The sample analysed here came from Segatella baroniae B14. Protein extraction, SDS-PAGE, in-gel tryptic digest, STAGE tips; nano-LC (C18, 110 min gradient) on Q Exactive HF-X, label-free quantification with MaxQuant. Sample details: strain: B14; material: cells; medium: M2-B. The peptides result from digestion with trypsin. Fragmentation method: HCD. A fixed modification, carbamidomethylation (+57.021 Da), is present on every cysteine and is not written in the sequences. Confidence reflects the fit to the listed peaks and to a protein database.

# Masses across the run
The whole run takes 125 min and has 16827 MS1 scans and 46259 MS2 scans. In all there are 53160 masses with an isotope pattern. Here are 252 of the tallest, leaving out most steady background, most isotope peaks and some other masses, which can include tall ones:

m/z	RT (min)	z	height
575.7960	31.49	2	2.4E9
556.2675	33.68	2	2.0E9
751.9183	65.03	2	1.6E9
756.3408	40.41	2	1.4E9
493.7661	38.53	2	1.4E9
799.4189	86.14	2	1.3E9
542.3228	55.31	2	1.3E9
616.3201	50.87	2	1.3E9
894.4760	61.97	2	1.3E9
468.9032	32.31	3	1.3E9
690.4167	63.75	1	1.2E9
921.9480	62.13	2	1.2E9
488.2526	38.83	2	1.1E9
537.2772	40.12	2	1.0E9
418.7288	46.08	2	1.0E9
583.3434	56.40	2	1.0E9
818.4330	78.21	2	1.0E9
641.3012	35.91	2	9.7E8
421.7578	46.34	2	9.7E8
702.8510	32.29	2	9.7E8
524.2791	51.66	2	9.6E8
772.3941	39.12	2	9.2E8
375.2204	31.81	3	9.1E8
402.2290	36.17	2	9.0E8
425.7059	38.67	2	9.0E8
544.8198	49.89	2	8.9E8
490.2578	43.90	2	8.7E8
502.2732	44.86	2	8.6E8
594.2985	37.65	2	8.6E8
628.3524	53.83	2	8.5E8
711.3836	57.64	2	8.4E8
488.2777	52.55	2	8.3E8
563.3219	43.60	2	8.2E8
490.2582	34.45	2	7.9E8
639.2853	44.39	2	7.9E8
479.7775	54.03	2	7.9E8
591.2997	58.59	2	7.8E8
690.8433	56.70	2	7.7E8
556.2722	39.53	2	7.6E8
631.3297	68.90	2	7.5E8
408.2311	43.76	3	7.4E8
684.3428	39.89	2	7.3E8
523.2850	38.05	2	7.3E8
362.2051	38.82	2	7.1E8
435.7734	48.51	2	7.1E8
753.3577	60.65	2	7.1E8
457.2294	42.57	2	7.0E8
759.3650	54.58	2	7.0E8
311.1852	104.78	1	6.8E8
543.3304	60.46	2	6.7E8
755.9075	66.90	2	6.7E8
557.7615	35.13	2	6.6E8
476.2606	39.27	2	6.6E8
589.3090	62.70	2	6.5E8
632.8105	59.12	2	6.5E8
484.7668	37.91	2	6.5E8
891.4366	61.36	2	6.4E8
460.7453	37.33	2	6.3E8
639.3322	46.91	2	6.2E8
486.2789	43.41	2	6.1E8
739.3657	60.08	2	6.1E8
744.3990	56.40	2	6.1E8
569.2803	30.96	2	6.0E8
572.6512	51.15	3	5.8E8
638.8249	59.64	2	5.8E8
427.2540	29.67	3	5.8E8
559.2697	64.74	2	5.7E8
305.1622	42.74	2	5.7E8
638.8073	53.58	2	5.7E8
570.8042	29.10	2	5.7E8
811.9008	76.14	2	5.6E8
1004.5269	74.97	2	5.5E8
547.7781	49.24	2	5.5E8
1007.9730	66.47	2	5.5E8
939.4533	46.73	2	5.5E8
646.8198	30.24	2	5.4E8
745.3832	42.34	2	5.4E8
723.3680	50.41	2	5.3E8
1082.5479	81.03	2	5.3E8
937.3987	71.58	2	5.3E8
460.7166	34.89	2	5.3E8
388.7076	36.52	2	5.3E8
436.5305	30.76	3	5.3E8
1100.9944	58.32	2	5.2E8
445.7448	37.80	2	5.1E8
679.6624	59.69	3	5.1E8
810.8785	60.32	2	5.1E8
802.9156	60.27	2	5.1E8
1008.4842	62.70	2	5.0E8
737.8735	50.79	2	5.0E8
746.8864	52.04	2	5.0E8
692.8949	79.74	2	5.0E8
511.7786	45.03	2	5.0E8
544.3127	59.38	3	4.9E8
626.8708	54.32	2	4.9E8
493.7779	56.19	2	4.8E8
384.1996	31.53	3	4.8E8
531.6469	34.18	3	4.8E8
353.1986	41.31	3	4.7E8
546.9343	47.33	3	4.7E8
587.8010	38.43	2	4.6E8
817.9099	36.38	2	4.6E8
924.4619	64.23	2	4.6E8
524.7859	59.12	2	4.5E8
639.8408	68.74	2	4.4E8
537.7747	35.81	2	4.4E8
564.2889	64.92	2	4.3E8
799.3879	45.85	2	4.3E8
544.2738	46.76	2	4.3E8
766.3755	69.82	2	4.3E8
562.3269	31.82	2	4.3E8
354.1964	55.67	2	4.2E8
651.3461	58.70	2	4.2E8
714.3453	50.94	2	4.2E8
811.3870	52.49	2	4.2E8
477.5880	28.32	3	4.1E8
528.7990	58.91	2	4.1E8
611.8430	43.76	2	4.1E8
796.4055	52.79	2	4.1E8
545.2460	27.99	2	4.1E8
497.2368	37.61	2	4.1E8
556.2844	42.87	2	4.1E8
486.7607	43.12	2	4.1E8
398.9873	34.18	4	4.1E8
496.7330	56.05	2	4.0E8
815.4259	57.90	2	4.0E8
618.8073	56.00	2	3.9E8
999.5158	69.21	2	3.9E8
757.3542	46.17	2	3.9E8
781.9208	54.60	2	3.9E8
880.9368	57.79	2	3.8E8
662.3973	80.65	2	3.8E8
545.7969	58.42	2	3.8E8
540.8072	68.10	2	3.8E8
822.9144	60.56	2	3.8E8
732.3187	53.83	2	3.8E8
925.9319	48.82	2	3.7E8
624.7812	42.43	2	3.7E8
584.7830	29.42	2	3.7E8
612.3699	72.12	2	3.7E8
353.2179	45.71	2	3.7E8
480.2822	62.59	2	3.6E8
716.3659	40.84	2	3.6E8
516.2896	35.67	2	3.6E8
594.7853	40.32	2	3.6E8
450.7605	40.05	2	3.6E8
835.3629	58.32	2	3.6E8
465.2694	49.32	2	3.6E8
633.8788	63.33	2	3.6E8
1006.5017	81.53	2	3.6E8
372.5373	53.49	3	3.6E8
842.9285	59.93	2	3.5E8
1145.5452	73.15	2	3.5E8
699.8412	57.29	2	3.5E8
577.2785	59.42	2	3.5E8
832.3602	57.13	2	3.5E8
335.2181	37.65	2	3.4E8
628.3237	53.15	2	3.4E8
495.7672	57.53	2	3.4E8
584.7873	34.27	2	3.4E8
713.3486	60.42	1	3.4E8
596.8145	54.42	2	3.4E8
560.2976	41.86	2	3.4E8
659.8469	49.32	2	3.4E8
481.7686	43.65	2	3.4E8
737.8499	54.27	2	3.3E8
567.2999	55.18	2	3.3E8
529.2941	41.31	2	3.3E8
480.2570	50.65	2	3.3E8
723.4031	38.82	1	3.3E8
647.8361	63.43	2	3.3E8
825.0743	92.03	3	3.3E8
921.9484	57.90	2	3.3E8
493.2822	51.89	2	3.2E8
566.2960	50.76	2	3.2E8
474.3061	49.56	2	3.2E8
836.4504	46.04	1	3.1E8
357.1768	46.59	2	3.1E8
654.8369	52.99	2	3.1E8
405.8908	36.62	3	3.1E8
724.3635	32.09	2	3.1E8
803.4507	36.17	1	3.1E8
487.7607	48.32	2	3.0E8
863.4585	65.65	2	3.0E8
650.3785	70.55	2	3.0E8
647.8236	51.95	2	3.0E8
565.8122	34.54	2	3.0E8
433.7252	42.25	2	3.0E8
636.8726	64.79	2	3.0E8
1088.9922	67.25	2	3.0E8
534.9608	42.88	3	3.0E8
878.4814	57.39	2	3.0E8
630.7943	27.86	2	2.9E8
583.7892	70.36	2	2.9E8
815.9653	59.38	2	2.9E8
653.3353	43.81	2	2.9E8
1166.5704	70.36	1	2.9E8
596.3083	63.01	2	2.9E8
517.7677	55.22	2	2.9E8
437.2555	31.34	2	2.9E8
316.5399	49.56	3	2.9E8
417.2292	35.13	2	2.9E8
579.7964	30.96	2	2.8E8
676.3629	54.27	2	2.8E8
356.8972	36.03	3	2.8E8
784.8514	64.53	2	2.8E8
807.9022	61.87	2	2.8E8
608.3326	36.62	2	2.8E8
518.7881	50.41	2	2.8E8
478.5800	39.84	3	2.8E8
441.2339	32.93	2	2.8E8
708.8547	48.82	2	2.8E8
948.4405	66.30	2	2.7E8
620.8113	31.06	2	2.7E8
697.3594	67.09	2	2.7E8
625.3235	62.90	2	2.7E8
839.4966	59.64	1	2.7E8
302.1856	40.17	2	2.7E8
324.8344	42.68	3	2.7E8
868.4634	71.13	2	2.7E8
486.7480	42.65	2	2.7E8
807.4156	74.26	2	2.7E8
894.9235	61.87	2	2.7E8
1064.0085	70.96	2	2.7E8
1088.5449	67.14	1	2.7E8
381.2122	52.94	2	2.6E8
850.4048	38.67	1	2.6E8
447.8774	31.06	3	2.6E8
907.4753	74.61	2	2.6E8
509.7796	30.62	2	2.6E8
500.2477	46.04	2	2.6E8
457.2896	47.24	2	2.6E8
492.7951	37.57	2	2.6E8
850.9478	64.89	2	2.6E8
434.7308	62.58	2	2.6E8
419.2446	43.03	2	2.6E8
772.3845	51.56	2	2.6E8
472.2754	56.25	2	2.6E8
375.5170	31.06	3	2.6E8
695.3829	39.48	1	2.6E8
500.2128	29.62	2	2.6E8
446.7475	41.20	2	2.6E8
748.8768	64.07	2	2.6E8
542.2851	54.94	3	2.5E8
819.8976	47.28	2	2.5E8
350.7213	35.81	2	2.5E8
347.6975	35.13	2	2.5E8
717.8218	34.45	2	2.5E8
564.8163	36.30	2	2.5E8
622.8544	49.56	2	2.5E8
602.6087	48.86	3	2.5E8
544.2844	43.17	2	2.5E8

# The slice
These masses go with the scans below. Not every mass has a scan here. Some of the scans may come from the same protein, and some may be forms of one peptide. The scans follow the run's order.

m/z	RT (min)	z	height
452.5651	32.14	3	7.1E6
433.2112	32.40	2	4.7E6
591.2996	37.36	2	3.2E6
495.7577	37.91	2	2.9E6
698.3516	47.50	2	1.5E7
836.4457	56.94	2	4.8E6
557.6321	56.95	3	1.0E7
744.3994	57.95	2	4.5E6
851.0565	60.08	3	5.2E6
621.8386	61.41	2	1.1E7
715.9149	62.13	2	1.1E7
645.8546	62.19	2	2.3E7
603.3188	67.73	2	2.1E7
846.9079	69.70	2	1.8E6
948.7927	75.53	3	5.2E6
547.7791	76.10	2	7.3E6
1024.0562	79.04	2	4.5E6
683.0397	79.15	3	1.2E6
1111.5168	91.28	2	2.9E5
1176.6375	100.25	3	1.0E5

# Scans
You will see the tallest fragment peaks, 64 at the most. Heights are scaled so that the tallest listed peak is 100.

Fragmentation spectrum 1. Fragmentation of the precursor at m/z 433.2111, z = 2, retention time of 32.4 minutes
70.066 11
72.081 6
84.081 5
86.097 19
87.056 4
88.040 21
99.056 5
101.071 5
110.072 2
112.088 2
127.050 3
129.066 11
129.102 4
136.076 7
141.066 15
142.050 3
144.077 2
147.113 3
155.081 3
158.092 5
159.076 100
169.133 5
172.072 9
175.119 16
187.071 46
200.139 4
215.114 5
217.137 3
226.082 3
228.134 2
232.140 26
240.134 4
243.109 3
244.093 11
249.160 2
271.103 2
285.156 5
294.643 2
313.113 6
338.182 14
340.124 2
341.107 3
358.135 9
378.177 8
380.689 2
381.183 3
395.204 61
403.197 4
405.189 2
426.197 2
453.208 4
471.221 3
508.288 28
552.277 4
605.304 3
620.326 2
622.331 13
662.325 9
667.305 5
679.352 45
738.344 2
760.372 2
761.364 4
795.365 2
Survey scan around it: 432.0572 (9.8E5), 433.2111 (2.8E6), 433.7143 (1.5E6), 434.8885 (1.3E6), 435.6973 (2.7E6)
Fragment annotation: 175.119: y1, 232.140: y2, 395.204: y3, 508.288: y4, 622.331: y5, 679.352: y6, 187.071: b2, 244.093: b3, 358.135: b4, 471.221: b5, 158.092: y1-NH3, 215.114: y2-NH3, 378.177: y3-NH3, 605.304: y5-NH3, 662.325: y6-NH3, 226.082: b3-H2O, 340.124: b4-H2O, 341.107: b4-NH3, 453.208: b5-H2O, 88.040: a1, 159.076: a2, 101.071: internal-AG-CO, 129.066: internal-AG, 144.077: internal-GN-CO, 172.072: internal-GN, 200.139: internal-NI-CO, 228.134: internal-NI, 243.109: internal-AGN, 285.156: internal-GNI, 86.097: immonium L/I, 87.056: immonium N, 112.088: immonium R-NH3, 136.076: immonium Y
Sequence: DAGNIYGR (0.99)

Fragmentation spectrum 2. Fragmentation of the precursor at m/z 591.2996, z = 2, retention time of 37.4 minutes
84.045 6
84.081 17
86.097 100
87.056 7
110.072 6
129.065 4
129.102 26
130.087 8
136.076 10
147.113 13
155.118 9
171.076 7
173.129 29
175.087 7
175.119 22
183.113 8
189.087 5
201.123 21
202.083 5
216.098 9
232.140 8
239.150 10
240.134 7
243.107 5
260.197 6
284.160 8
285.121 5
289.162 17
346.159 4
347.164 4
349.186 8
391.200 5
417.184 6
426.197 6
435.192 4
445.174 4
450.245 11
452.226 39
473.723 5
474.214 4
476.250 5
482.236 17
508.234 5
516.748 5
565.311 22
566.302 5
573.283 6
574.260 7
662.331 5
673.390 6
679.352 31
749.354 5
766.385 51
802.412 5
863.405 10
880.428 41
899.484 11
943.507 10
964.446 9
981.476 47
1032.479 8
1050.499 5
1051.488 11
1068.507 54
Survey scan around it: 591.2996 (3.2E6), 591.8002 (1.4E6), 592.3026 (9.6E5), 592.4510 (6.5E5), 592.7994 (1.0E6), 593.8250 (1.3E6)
Fragment annotation: 175.119: y1, 289.162: y2, 452.226: y3, 565.311: y4, 679.352: y5, 766.385: y6, 880.428: y7, 981.476: y8, 1068.507: y9, 201.123: b2, 662.331: y5-NH3, 749.354: y6-NH3, 863.405: y7-NH3, 964.446: y8-NH3, 482.236: y8-H2O 2+, 1050.499: y9-H2O, 1051.488: y9-NH3, 183.113: b2-H2O, 284.160: b3-H2O, 173.129: a2, 171.076: internal-ST-H2O, 189.087: internal-ST, 202.083: internal-NS, 216.098: internal-TN, 391.200: internal-NLY, 86.097: immonium L/I, 87.056: immonium N, 136.076: immonium Y
Sequence: ISTNSNLYNR (0.99)

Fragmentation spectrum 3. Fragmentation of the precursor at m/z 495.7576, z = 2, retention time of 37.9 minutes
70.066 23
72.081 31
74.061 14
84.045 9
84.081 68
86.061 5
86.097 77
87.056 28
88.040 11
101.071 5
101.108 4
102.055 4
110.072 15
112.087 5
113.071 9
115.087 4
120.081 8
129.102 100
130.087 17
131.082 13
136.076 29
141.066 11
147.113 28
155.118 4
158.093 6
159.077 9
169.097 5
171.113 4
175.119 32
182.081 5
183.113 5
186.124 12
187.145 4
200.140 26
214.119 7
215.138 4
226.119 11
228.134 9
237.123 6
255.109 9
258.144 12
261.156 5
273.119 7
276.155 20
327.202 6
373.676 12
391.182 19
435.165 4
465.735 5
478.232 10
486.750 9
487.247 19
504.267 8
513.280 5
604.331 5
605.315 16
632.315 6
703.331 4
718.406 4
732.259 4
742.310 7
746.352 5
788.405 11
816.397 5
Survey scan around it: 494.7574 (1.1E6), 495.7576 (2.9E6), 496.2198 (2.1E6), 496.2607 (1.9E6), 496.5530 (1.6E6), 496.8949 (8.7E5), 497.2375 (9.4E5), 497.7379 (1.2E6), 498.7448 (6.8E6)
Fragment annotation: 147.113: y1, 391.182: y3, 504.267: y4, 605.315: y5, 487.247: b6, 129.102: y1-H2O, 130.087: y1-NH3, 788.405: y7-NH3, 101.071: a2, 158.093: a3, 486.750: precursor-H2O 2+, 228.134: internal-GGI, 258.144: internal-GIS, 74.061: immonium T, 84.045: immonium E-H2O, 84.081: immonium K-NH3, 86.097: immonium L/I, 88.040: immonium D, 101.108: immonium K, 102.055: immonium E
Sequence: AGGISTLEDK (0.60) / AGGSITLEDK (0.20) / AGGISTLDEK (0.10)
The peaks leave doubt about the order of one residue pair.

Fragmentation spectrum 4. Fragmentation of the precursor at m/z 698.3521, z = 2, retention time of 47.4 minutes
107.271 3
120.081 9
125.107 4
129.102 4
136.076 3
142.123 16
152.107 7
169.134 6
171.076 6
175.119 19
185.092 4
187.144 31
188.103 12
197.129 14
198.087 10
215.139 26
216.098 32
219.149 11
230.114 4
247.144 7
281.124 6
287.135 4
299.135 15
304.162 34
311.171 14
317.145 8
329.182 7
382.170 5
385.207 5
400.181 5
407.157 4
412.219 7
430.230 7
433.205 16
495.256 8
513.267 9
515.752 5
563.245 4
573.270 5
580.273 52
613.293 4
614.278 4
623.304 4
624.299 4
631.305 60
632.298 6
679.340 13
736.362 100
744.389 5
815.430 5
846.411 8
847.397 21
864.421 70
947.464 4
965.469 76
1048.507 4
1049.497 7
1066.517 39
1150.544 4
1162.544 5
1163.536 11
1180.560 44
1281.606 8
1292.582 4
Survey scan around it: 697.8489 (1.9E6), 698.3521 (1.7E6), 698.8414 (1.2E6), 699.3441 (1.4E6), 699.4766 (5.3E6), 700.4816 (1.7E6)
Fragment annotation: 175.119: y1, 304.162: y2, 433.205: y3, 580.273: y4, 679.340: y5, 736.362: y6, 864.421: y7, 965.469: y8, 1066.517: y9, 1180.560: y10, 1281.606: y11, 215.139: b2, 329.182: b3, 430.230: b4, 815.430: b8, 287.135: y2-NH3, 563.245: y4-NH3, 846.411: y7-H2O, 847.397: y7-NH3, 947.464: y8-H2O, 1048.507: y9-H2O, 1049.497: y9-NH3, 1162.544: y10-H2O, 1163.536: y10-NH3, 632.298: y11-H2O 2+, 197.129: b2-H2O, 311.171: b3-H2O, 412.219: b4-H2O, 513.267: b5-H2O, 187.144: a2, 188.103: internal-TN-CO, 198.087: internal-TN-H2O, 216.098: internal-TN, 219.149: internal-VF-CO, 230.114: internal-TQ, 247.144: internal-VF, 299.135: internal-TNT-H2O, 317.145: internal-TNT, 120.081: immonium F
Sequence: LTNTTQGVFEER picked at isotope +1 (0.99)

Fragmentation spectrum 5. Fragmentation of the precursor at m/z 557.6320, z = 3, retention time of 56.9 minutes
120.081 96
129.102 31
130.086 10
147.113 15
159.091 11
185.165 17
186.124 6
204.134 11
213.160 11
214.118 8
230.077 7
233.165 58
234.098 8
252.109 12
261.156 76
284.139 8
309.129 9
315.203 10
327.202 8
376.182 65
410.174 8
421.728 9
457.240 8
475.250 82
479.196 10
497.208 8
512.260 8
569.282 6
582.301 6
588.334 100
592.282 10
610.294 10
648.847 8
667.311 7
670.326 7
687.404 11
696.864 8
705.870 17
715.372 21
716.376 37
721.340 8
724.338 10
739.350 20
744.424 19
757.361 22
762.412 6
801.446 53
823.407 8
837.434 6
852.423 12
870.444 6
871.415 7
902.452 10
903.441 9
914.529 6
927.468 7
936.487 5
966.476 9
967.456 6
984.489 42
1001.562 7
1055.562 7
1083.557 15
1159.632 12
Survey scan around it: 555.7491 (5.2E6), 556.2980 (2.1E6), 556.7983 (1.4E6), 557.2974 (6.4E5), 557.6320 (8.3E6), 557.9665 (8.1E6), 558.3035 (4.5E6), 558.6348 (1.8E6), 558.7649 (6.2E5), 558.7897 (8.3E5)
Fragment annotation: 147.113: y1, 204.134: y2, 376.182: y4, 475.250: y5, 588.334: y6, 687.404: y7, 744.424: y8, 801.446: y9, 914.529: y10, 1001.562: y11, 1159.632: y13, 648.847: y14 2+, 762.412: y17 2+, 512.260: b5, 569.282: b6, 670.326: b7, 757.361: b8, 870.444: b9, 927.468: b10, 984.489: b11, 1083.557: b12, 705.870: b15 2+, 129.102: y1-H2O, 130.086: y1-NH3, 186.124: y2-H2O, 457.240: y5-H2O, 739.350: b8-H2O, 966.476: b11-H2O, 696.864: b15-H2O 2+, 233.165: a2, 1055.562: a12, 185.165: internal-VI-CO, 213.160: internal-VI, 214.118: internal-GGV, 230.077: internal-DGG, 252.109: internal-GGH, 309.129: internal-GGHG, 327.202: internal-LGGV, 120.081: immonium F
Sequence: FIGGHGTSLGGVIVDGGK (0.99)

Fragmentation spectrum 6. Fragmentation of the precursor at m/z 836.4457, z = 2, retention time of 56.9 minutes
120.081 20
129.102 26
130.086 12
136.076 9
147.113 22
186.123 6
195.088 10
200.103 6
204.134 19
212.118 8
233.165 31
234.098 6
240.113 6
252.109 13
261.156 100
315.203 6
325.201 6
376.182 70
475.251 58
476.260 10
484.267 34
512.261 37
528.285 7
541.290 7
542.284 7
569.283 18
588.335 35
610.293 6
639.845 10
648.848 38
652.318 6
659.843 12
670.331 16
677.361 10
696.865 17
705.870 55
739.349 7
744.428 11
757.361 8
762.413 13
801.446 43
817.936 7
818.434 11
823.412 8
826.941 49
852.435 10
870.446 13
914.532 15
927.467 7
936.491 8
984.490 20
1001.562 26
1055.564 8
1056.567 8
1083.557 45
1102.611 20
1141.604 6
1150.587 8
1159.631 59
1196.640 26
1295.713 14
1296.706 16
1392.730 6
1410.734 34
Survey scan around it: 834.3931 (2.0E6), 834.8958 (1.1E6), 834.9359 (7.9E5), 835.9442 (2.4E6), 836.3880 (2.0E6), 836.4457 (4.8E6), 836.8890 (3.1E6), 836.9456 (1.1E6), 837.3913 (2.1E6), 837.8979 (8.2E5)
Fragment annotation: 147.113: y1, 204.134: y2, 376.182: y4, 475.251: y5, 588.335: y6, 744.428: y8, 801.446: y9, 914.532: y10, 1001.562: y11, 1102.611: y12, 1159.631: y13, 648.848: y14 2+, 677.361: y15 2+, 762.413: y17 2+, 512.261: b5, 569.283: b6, 670.331: b7, 757.361: b8, 870.446: b9, 927.467: b10, 984.490: b11, 1083.557: b12, 542.284: b12 2+, 1196.640: b13, 1295.713: b14, 1410.734: b15, 705.870: b15 2+, 129.102: y1-H2O, 130.086: y1-NH3, 186.123: y2-H2O, 639.845: y14-H2O 2+, 652.318: b7-H2O, 739.349: b8-H2O, 852.435: b9-H2O, 1392.730: b15-H2O, 696.865: b15-H2O 2+, 233.165: a2, 484.267: a5, 541.290: a6, 1055.564: a12, 826.941: precursor-H2O 2+, 195.088: internal-GH, 252.109: internal-GGH, 120.081: immonium F, 1056.567: a12 13C, 1296.706: b14 13C
Sequence: FIGGHGTSLGGVIVDGGK picked at isotope +1 (0.99)

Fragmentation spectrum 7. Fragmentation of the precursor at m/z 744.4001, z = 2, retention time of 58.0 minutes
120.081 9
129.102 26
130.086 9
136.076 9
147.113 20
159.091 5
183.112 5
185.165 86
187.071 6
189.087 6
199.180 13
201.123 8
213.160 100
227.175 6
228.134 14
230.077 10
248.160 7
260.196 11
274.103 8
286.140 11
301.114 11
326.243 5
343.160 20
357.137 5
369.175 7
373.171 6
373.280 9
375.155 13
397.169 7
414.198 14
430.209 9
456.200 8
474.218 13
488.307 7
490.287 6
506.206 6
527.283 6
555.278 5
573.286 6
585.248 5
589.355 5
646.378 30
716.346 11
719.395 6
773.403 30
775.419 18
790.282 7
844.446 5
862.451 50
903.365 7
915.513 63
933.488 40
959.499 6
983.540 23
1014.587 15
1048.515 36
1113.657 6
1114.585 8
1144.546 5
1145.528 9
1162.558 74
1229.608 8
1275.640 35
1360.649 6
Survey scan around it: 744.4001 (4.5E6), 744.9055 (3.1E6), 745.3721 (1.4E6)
Fragment annotation: 147.113: y1, 260.196: y2, 373.280: y3, 488.307: y4, 589.355: y5, 646.378: y6, 775.419: y7, 862.451: y8, 933.488: y9, 1048.515: y10, 1162.558: y11, 1275.640: y12, 213.160: b2, 326.243: b3, 129.102: y1-H2O, 130.086: y1-NH3, 844.446: y8-H2O, 1144.546: y11-H2O, 1145.528: y11-NH3, 185.165: a2, 187.071: internal-DA, 199.180: internal-LI-CO, 227.175: internal-LI, 228.134: internal-IN, 230.077: internal-ND, 274.103: internal-DAS, 301.114: internal-NDA, 343.160: internal-IND, 414.198: internal-INDA
Sequence: VLINDASEGTDIIK (0.99)

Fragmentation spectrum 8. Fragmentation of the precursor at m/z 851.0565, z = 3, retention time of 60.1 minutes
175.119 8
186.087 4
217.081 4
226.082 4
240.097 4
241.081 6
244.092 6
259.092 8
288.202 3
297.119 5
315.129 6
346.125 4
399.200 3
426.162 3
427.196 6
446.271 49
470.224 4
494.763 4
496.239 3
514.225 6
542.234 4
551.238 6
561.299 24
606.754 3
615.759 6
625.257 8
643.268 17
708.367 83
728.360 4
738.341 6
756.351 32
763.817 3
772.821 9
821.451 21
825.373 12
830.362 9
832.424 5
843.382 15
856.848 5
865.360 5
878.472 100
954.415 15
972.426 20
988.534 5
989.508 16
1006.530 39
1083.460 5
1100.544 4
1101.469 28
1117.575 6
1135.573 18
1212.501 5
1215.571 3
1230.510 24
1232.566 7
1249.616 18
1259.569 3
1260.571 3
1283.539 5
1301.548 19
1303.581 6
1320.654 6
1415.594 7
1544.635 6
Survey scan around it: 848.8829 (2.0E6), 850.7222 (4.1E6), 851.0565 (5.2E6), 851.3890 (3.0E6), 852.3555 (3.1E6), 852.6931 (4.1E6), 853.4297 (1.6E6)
Fragment annotation: 175.119: y1, 288.202: y2, 446.271: y4, 561.299: y5, 708.367: y6, 821.451: y7, 878.472: y8, 1006.530: y9, 1135.573: y10, 1249.616: y11, 1320.654: y12, 427.196: b4, 514.225: b5, 643.268: b6, 756.351: b7, 843.382: b8, 972.426: b9, 1101.469: b10, 551.238: b10 2+, 1230.510: b11, 615.759: b11 2+, 1301.548: b12, 1415.594: b13, 1544.635: b14, 772.821: b14 2+, 865.360: b16 2+, 989.508: y9-NH3, 494.763: y9-H2O 2+, 625.257: b6-H2O, 738.341: b7-H2O, 825.373: b8-H2O, 954.415: b9-H2O, 1083.460: b10-H2O, 542.234: b10-H2O 2+, 1212.501: b11-H2O, 606.754: b11-H2O 2+, 1283.539: b12-H2O, 763.817: b14-H2O 2+, 856.848: b16-NH3 2+, 399.200: a4, 728.360: a7, 186.087: internal-AN, 217.081: internal-SE, 226.082: internal-NE-H2O, 241.081: internal-EE-H2O, 244.092: internal-NE, 259.092: internal-EE, 297.119: internal-EAN-H2O, 315.129: internal-EAN, 346.125: internal-SEE
Sequence: STTHSELSEEEANEQGIFDGTIR picked at isotope +1 (0.99)

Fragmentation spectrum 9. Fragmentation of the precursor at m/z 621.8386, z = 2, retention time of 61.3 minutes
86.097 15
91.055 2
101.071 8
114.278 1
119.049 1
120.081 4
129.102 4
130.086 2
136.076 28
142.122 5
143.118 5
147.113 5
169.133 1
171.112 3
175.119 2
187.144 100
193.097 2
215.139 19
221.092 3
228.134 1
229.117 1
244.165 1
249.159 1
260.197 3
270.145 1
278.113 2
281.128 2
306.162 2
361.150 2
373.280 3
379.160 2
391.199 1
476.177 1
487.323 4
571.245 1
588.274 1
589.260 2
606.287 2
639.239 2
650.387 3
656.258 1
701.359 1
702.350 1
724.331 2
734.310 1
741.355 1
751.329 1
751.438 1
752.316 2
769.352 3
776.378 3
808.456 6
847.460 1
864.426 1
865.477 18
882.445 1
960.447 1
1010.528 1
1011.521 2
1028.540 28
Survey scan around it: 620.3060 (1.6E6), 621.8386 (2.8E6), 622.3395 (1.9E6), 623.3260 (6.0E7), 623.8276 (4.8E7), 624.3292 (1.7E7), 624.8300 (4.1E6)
Fragment annotation: 147.113: y1, 260.197: y2, 373.280: y3, 487.323: y4, 650.387: y5, 751.438: y6, 808.456: y7, 865.477: y8, 1028.540: y9, 215.139: b2, 129.102: y1-H2O, 130.086: y1-NH3, 847.460: y8-H2O, 1010.528: y9-H2O, 1011.521: y9-NH3, 187.144: a2, 193.097: internal-YG-CO, 221.092: internal-YG, 228.134: internal-NL, 278.113: internal-YN, 361.150: internal-TYN-H2O, 379.160: internal-TYN, 391.199: internal-YNL, 86.097: immonium L/I, 136.076: immonium Y
Sequence: TIYGGTYNLLK (0.99)

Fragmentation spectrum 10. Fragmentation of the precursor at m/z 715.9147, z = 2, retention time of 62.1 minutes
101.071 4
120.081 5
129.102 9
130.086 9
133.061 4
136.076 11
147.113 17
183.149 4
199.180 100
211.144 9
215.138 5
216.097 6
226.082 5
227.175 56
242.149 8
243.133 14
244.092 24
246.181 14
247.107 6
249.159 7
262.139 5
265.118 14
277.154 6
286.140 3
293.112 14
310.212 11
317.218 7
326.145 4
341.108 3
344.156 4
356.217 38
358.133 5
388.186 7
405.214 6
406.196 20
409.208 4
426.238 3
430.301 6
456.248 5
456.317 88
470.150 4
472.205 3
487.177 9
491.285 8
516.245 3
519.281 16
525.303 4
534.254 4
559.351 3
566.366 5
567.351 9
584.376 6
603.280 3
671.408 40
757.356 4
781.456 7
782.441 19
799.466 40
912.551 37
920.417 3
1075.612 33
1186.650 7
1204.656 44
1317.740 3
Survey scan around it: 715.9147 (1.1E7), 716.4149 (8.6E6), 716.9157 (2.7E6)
Fragment annotation: 147.113: y1, 246.181: y2, 456.317: y4, 584.376: y5, 671.408: y6, 799.466: y7, 912.551: y8, 1075.612: y9, 1204.656: y10, 1317.740: y11, 227.175: b2, 356.217: b3, 519.281: b4, 129.102: y1-H2O, 130.086: y1-NH3, 567.351: y5-NH3, 781.456: y7-H2O, 782.441: y7-NH3, 1186.650: y10-H2O, 199.180: a2, 491.285: a4, 183.149: internal-PL-CO, 211.144: internal-PL, 215.138: internal-IE-CO, 216.097: internal-QS, 242.149: internal-LQ, 243.133: internal-IE, 249.159: internal-YL-CO, 265.118: internal-EY-CO, 277.154: internal-YL, 293.112: internal-EY, 310.212: internal-PLV, 326.145: internal-QSQ-H2O, 344.156: internal-QSQ, 388.186: internal-IEY-H2O, 405.214: internal-YLQ, 406.196: internal-IEY, 426.238: internal-SQPL, 534.254: internal-EYLQ, 101.071: immonium Q, 136.076: immonium Y
Sequence: IIEYLQSQPLVK (0.99)

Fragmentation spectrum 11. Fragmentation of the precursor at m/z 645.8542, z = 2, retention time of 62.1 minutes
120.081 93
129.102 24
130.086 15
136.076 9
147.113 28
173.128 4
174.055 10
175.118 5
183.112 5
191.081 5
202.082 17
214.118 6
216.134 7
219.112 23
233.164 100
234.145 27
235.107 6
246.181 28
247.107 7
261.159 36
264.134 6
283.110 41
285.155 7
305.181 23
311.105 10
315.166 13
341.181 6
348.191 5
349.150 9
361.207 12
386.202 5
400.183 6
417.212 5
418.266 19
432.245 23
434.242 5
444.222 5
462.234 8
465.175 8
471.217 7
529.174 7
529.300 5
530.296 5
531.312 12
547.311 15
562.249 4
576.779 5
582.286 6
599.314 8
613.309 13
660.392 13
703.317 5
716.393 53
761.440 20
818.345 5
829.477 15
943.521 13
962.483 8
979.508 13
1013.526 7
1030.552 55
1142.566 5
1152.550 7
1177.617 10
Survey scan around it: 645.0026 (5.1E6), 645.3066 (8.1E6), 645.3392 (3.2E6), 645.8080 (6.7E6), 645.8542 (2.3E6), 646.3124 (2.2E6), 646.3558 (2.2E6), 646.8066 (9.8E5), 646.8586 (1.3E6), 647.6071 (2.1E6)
Fragment annotation: 147.113: y1, 246.181: y2, 361.207: y3, 432.245: y4, 531.312: y5, 716.393: y7, 829.477: y8, 943.521: y9, 1030.552: y10, 1177.617: y11, 261.159: b2, 348.191: b3, 462.234: b4, 129.102: y1-H2O, 130.086: y1-NH3, 1013.526: y10-NH3, 444.222: b4-H2O, 233.164: a2, 434.242: a4, 202.082: internal-SN, 214.118: internal-NV, 235.107: internal-FS, 285.155: internal-ANV, 315.166: internal-SNL, 349.150: internal-FSN, 386.202: internal-SNLA, 400.183: internal-NVAD, 120.081: immonium F
Sequence: IFSNLANVADVK (0.99)

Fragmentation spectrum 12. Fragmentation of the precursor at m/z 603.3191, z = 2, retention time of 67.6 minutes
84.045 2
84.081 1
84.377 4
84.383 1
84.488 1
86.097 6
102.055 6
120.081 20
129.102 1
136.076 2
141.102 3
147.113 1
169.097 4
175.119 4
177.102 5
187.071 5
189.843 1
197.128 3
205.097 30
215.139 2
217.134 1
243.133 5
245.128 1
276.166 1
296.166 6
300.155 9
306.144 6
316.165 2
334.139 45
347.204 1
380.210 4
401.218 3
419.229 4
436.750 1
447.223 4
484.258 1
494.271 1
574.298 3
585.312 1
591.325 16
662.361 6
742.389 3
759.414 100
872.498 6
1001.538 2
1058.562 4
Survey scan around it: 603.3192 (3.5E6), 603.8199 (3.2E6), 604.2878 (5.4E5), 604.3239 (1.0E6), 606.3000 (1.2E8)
Fragment annotation: 175.119: y1, 276.166: y2, 347.204: y3, 494.271: y4, 591.325: y5, 296.166: y5 2+, 662.361: y6, 759.414: y7, 380.210: y7 2+, 872.498: y8, 436.750: y8 2+, 1001.538: y9, 1058.562: y10, 205.097: b2, 334.139: b3, 447.223: b4, 574.298: y5-NH3, 742.389: y7-NH3, 177.102: a2, 306.144: a3, 419.229: a4, 141.102: internal-PA-CO, 169.097: internal-PA, 187.071: internal-GE, 215.139: internal-EL-CO, 217.134: internal-PF-CO, 243.133: internal-EL, 245.128: internal-PF, 300.155: internal-GEL, 316.165: internal-APF, 484.258: internal-PAPFA, 84.045: immonium E-H2O, 86.097: immonium L/I, 102.055: immonium E, 120.081: immonium F
Sequence: FGELPAPFATR (0.99)

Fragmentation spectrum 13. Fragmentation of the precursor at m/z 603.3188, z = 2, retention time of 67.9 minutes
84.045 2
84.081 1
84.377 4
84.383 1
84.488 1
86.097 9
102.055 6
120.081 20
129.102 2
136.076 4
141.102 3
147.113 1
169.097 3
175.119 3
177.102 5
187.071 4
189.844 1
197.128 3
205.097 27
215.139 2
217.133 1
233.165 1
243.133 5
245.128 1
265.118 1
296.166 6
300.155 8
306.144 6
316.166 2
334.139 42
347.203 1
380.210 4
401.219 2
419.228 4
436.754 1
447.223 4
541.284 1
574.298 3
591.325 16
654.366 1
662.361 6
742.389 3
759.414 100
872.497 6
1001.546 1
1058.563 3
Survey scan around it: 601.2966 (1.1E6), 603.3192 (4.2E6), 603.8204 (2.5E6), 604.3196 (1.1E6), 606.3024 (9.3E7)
Same precursor as scan 12 and at about the same time. Recurring here: scan 12's y5 2+, y6, y7, y7 2+, y8, y8 2+, y9 and y10.
Fragment annotation: 175.119: y1, 347.203: y3, 591.325: y5, 296.166: y5 2+, 662.361: y6, 759.414: y7, 380.210: y7 2+, 872.497: y8, 436.754: y8 2+, 1001.546: y9, 1058.563: y10, 205.097: b2, 334.139: b3, 447.223: b4, 574.298: y5-NH3, 742.389: y7-NH3, 177.102: a2, 306.144: a3, 419.228: a4, 141.102: internal-PA-CO, 169.097: internal-PA, 187.071: internal-GE, 215.139: internal-EL-CO, 217.133: internal-PF-CO, 243.133: internal-EL, 245.128: internal-PF, 300.155: internal-GEL, 316.166: internal-APF, 84.045: immonium E-H2O, 86.097: immonium L/I, 102.055: immonium E, 120.081: immonium F
Sequence: FGELPAPFATR (0.99)

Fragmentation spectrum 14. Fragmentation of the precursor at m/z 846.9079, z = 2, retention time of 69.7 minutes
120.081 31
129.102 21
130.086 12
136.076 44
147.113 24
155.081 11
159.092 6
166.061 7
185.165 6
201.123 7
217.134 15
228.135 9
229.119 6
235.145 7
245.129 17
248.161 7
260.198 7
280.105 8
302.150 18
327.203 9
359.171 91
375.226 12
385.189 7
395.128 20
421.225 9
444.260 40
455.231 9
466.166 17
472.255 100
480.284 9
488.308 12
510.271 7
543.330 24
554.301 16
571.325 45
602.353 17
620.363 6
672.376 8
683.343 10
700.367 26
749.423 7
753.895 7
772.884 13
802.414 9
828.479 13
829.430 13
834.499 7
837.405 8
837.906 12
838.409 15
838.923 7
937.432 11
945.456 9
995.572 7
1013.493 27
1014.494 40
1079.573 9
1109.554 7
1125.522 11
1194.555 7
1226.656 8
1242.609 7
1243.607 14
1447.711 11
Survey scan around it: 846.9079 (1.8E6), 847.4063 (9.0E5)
Fragment annotation: 147.113: y1, 260.198: y2, 480.284: y4, 1013.493: y9, 1242.609: y11, 245.129: b2, 302.150: b3, 129.102: y1-H2O, 130.086: y1-NH3, 217.134: a2, 837.405: precursor-NH3 2+, 120.081: immonium F, 136.076: immonium Y, 837.906: precursor-NH3 2+ 13C, 838.409: precursor-NH3 2+ 13C2, 1014.494: y9 13C, 1243.607: y11 13C
Sequence: FPGFTQPDASYYGLK picked at isotope +2 (0.85) / something else (0.15)

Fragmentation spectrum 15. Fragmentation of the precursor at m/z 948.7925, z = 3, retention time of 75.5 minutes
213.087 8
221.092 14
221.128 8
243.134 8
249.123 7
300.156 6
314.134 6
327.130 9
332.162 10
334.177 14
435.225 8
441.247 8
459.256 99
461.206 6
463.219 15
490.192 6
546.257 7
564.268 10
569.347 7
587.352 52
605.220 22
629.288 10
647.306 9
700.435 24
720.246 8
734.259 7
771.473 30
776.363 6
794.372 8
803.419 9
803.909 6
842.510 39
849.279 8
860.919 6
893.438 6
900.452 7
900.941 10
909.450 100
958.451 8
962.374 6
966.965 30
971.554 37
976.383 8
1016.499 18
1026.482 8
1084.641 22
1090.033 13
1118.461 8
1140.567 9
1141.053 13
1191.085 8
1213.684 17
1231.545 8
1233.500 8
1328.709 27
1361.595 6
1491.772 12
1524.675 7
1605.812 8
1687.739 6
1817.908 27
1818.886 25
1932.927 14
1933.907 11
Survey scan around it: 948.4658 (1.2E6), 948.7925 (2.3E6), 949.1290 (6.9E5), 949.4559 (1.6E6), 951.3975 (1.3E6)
Fragment annotation: 459.256: y4, 587.352: y5, 700.435: y6, 771.473: y7, 842.510: y8, 971.554: y9, 1084.641: y10, 1213.684: y11, 1328.709: y12, 1491.772: y13, 1605.812: y14, 803.419: y14 2+, 860.919: y15 2+, 1817.908: y16, 909.450: y16 2+, 1932.927: y17, 966.965: y17 2+, 1016.499: y18 2+, 1090.033: y19 2+, 1140.567: y20 2+, 1191.085: y21 2+, 221.092: b2, 334.177: b3, 463.219: b4, 564.268: b5, 1026.482: b9, 441.247: y4-H2O, 221.128: y4-H2O 2+, 569.347: y5-H2O, 900.452: y16-H2O 2+, 900.941: y16-NH3 2+, 958.451: y17-NH3 2+, 546.257: b5-H2O, 647.306: b6-H2O, 794.372: b7-H2O, 893.438: b8-H2O, 435.225: a4, 213.087: internal-DP, 243.134: internal-IE, 249.123: internal-TF, 300.156: internal-GIE, 327.130: internal-PDN, 490.192: internal-PDNY, 605.220: internal-PDNYD, 734.259: internal-PDNYDE
Sequence: YGIETTFVDPDNYDELEAAIKPNTK picked at isotope +1 (0.99)

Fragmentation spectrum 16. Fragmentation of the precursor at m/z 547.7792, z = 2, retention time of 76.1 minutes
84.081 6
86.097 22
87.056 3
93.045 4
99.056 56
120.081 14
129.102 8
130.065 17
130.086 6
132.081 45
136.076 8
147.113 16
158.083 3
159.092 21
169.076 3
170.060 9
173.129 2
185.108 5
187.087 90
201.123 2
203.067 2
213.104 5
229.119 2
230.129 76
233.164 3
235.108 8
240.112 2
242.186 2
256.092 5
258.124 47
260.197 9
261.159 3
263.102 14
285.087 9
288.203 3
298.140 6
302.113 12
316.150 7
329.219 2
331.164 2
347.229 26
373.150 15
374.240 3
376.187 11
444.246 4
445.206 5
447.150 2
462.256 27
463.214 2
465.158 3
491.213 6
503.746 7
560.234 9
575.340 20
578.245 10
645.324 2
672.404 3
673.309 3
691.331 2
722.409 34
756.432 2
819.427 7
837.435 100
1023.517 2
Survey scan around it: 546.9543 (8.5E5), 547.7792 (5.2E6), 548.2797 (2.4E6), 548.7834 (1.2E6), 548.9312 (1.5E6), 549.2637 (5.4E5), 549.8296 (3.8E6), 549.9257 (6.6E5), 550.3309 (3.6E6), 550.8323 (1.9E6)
Fragment annotation: 147.113: y1, 260.197: y2, 347.229: y3, 462.256: y4, 575.340: y5, 722.409: y6, 837.435: y7, 1023.517: y8, 258.124: b2, 373.150: b3, 129.102: y1-H2O, 130.086: y1-NH3, 242.186: y2-H2O, 329.219: y3-H2O, 444.246: y4-H2O, 819.427: y7-H2O, 503.746: y8-NH3 2+, 240.112: b2-H2O, 230.129: a2, 173.129: internal-SL-CO, 201.123: internal-SL, 203.067: internal-DS, 229.119: internal-ID, 233.164: internal-FI-CO, 235.108: internal-DF-CO, 261.159: internal-FI, 263.102: internal-DF, 298.140: internal-IDS-H2O, 302.113: internal-WD, 316.150: internal-IDS, 376.187: internal-DFI, 491.213: internal-DFID, 84.081: immonium K-NH3, 86.097: immonium L/I, 120.081: immonium F, 159.092: immonium W
Sequence: AWDFIDSLK (0.99)

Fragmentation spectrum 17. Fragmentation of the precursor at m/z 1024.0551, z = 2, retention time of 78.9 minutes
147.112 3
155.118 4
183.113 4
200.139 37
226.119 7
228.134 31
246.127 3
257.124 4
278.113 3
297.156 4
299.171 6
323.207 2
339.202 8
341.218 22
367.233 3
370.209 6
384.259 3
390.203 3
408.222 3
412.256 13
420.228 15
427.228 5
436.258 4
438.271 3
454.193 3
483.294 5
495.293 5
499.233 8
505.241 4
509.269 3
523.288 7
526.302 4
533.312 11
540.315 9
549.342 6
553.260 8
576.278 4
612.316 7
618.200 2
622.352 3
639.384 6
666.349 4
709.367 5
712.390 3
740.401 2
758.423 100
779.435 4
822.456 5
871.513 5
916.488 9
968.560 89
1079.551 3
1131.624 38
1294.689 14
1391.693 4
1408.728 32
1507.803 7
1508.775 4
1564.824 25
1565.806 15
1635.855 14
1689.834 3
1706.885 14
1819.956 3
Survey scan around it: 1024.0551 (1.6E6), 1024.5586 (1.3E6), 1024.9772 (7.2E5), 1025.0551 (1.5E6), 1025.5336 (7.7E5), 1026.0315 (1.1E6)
Fragment annotation: 147.112: y1, 420.228: y3, 533.312: y4, 758.423: y6, 871.513: y7, 968.560: y8, 1131.624: y9, 1294.689: y10, 1408.728: y11, 1507.803: y12, 1564.824: y13, 1635.855: y14, 1706.885: y15, 228.134: b2, 341.218: b3, 412.256: b4, 483.294: b5, 540.315: b6, 639.384: b7, 916.488: b9, 1079.551: b10, 1391.693: y11-NH3, 323.207: b3-H2O, 523.288: b6-NH3, 622.352: b7-NH3, 200.139: a2, 384.259: a4, 226.119: internal-PQ, 278.113: internal-NY, 299.171: internal-AAGV, 339.202: internal-LPQ, 436.258: internal-PLPQ, 499.233: internal-PQIC, 549.342: internal-PLPQI, 612.316: internal-PQICI, 709.367: internal-PLPQIC
Sequence: NIIAAGVNYYPLPQICIK (0.99)

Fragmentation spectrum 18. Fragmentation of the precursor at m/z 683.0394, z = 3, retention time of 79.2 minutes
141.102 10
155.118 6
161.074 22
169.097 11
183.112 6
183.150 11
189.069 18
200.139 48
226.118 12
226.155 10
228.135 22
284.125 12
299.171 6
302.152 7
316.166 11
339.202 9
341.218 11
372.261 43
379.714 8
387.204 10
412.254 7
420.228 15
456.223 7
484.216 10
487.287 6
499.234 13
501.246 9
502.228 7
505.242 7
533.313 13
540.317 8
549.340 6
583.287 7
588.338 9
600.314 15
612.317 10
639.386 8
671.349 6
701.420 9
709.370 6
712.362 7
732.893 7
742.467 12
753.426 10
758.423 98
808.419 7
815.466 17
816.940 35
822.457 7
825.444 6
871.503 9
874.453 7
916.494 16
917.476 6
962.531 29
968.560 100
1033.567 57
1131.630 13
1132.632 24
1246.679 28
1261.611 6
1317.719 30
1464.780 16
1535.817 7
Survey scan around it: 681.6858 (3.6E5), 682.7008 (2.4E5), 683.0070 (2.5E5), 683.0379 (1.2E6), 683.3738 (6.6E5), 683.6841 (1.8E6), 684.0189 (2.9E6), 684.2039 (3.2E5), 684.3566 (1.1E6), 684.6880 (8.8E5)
Same neutral mass as scan 17, at another charge and at about the same time. Recurring here: that scan's b7, b9, y3, y4, y6, y7, y8 and y9.
Fragment annotation: 420.228: y3, 533.313: y4, 758.423: y6, 379.714: y6 2+, 871.503: y7, 968.560: y8, 1131.630: y9, 228.135: b2, 341.218: b3, 412.254: b4, 540.317: b6, 639.386: b7, 753.426: b8, 916.494: b9, 200.139: a2, 299.171: internal-AAGV, 339.202: internal-LPQ, 387.204: internal-ICI, 499.234: internal-PQIC, 549.340: internal-PLPQI, 612.317: internal-PQICI, 709.370: internal-PLPQIC
Sequence: NIIAAGVNYYPLPQICIK (0.99)
Likely also present: GMLDPAFANVAFNLTDPKK (3+), giving 189.069: b2, 302.152: b3, 372.261: y3, 487.287: y4, 588.338: y5, 701.420: y6, 815.466: y7, 962.531: y8, 1033.567: y9, 1132.632: y10, 1246.679: y11, 1317.719: y12, 1464.780: y13, 1535.817: y14

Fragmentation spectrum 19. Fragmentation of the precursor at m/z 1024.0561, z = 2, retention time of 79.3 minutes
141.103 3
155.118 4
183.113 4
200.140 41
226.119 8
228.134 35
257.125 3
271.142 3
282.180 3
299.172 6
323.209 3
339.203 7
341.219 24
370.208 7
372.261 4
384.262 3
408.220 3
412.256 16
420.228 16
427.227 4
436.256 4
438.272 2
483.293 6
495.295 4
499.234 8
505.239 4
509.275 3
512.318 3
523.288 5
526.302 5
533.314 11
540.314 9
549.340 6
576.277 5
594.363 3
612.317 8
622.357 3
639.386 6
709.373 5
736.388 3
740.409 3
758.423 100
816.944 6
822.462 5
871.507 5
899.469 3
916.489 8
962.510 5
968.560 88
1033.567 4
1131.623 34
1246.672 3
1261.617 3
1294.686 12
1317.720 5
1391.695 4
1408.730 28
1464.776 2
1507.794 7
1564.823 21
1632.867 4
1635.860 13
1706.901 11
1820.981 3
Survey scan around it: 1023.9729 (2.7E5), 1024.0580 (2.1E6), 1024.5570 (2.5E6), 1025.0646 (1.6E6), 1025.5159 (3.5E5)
The same neutral mass as scan 18, in a different charge state and at about the same time. Shared peaks include scan 18's b7, b9, y3, y4, y6, y7, y8 and y9.
Fragment annotation: 420.228: y3, 533.314: y4, 758.423: y6, 871.507: y7, 968.560: y8, 1131.623: y9, 1294.686: y10, 1408.730: y11, 1507.794: y12, 1564.823: y13, 1635.860: y14, 1706.901: y15, 228.134: b2, 341.219: b3, 412.256: b4, 483.293: b5, 540.314: b6, 639.386: b7, 916.489: b9, 1391.695: y11-NH3, 323.209: b3-H2O, 523.288: b6-NH3, 622.357: b7-NH3, 899.469: b9-NH3, 200.140: a2, 384.262: a4, 512.318: a6, 226.119: internal-PQ, 271.142: internal-GVN, 299.172: internal-AAGV, 339.203: internal-LPQ, 436.256: internal-PLPQ, 499.234: internal-PQIC, 549.340: internal-PLPQI, 612.317: internal-PQICI, 709.373: internal-PLPQIC
Sequence: NIIAAGVNYYPLPQICIK (0.99)
Likely also present: GMLDPAFANVAFNLTDPKK (2+), giving 372.261: y3, 1033.567: y9, 1246.672: y11, 1317.720: y12, 1632.867: y15

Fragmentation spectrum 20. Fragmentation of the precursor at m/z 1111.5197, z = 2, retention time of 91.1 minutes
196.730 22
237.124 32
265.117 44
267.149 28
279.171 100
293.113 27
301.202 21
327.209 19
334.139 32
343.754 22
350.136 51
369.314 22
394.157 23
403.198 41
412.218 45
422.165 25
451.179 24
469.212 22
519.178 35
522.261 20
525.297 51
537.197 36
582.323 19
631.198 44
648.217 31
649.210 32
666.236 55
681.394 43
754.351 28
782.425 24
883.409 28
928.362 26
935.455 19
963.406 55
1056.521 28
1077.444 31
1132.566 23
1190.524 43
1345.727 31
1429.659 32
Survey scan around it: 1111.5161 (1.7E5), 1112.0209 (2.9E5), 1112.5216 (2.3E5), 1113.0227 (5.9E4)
Fragment annotation: 279.171: y2, 422.165: b4, 537.197: b5, 666.236: b6, 963.406: b9, 1077.444: b10, 1190.524: b11, 519.178: b5-H2O, 648.217: b6-H2O, 649.210: b6-NH3, 1429.659: b14-H2O, 334.139: internal-EGF, 350.136: internal-YEG, 412.218: internal-PSIN, 451.179: internal-TYEG, 582.323: internal-PSINIG
Sequence: SGYNDEPSINIGVTYEGFFL (0.90)

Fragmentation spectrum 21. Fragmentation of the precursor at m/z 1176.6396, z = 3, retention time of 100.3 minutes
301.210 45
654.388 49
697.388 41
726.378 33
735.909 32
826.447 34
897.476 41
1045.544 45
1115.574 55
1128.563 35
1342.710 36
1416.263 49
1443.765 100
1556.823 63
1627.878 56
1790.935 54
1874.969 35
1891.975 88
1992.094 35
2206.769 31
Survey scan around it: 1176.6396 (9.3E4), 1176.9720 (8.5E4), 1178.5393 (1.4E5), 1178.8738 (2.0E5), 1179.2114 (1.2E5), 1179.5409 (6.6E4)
Fragment annotation: 654.388: y6, 826.447: y8, 897.476: y9, 1115.574: y11, 1342.710: y13, 1443.765: y14, 1556.823: y15, 1627.878: y16, 1790.935: y17, 1891.975: y18, 697.388: b8, 1874.969: y18-NH3
Sequence: VAALEGGVGALAVASGAAAVTYAITNLAFAGDHVVATK picked at isotope +1 (0.90)

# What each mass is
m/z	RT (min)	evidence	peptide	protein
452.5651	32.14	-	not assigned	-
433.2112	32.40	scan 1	DAGNIYGR	O-acetylhomoserine (Thiol)-lyase (D8DV71)
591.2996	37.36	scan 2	ISTNSNLYNR	Altronate hydrolase (Altronic acid hydratase) (D8DWR2)
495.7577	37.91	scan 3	AGGISTLEDK (uncertain)	Altronate hydrolase (Altronic acid hydratase) (D8DWR2), if the peptide is right
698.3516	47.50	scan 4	LTNTTQGVFEER picked at isotope +1	O-acetylhomoserine (Thiol)-lyase (D8DV71)
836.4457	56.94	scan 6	FIGGHGTSLGGVIVDGGK picked at isotope +1	O-acetylhomoserine (Thiol)-lyase (D8DV71)
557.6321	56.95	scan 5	FIGGHGTSLGGVIVDGGK	O-acetylhomoserine (Thiol)-lyase (D8DV71)
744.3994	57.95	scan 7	VLINDASEGTDIIK	Altronate hydrolase (Altronic acid hydratase) (D8DWR2)
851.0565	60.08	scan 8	STTHSELSEEEANEQGIFDGTIR picked at isotope +1	O-acetylhomoserine (Thiol)-lyase (D8DV71)
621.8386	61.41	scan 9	TIYGGTYNLLK	O-acetylhomoserine (Thiol)-lyase (D8DV71)
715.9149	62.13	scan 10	IIEYLQSQPLVK	O-acetylhomoserine (Thiol)-lyase (D8DV71)
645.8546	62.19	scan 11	IFSNLANVADVK	O-acetylhomoserine (Thiol)-lyase (D8DV71)
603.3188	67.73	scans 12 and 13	FGELPAPFATR	O-acetylhomoserine (Thiol)-lyase (D8DV71)
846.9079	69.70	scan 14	FPGFTQPDASYYGLK picked at isotope +2	O-acetylhomoserine (Thiol)-lyase (D8DV71)
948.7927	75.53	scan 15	YGIETTFVDPDNYDELEAAIKPNTK picked at isotope +1	O-acetylhomoserine (Thiol)-lyase (D8DV71)
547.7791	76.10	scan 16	AWDFIDSLK	O-acetylhomoserine (Thiol)-lyase (D8DV71)
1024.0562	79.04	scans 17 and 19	NIIAAGVNYYPLPQICIK	Uncharacterized protein (D8DZR0)
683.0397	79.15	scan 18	NIIAAGVNYYPLPQICIK	Uncharacterized protein (D8DZR0)
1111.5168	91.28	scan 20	SGYNDEPSINIGVTYEGFFL	Uncharacterized protein (D8DZR0)
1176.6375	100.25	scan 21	VAALEGGVGALAVASGAAAVTYAITNLAFAGDHVVATK picked at isotope +1	O-acetylhomoserine (Thiol)-lyase (D8DV71)

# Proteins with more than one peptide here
- Scans 1, 4, 5, 6, 8, 9, 10, 11, 12, 13, 14, 15, 16 and 21: 12 peptides of O-acetylhomoserine (Thiol)-lyase (PBR_1301, D8DV71, Segatella baroniae). These scans cover residues 54-122, 128-152, 212-229, 238-263, 305-316, 355-375 and 383-405 of its 428 residues.
- Scans 2 and 7: 2 peptides of Altronate hydrolase (Altronic acid hydratase) (PBR_1318, D8DWR2, Segatella baroniae). These scans cover residues 47-60 and 432-441 of its 498 residues. Scan 3 may belong here too.
- Scans 17, 18, 19 and 20: 2 peptides of Uncharacterized protein (PBR_0667, D8DZR0, Segatella baroniae). These scans cover residues 389-406 and 416-435 of its 435 residues.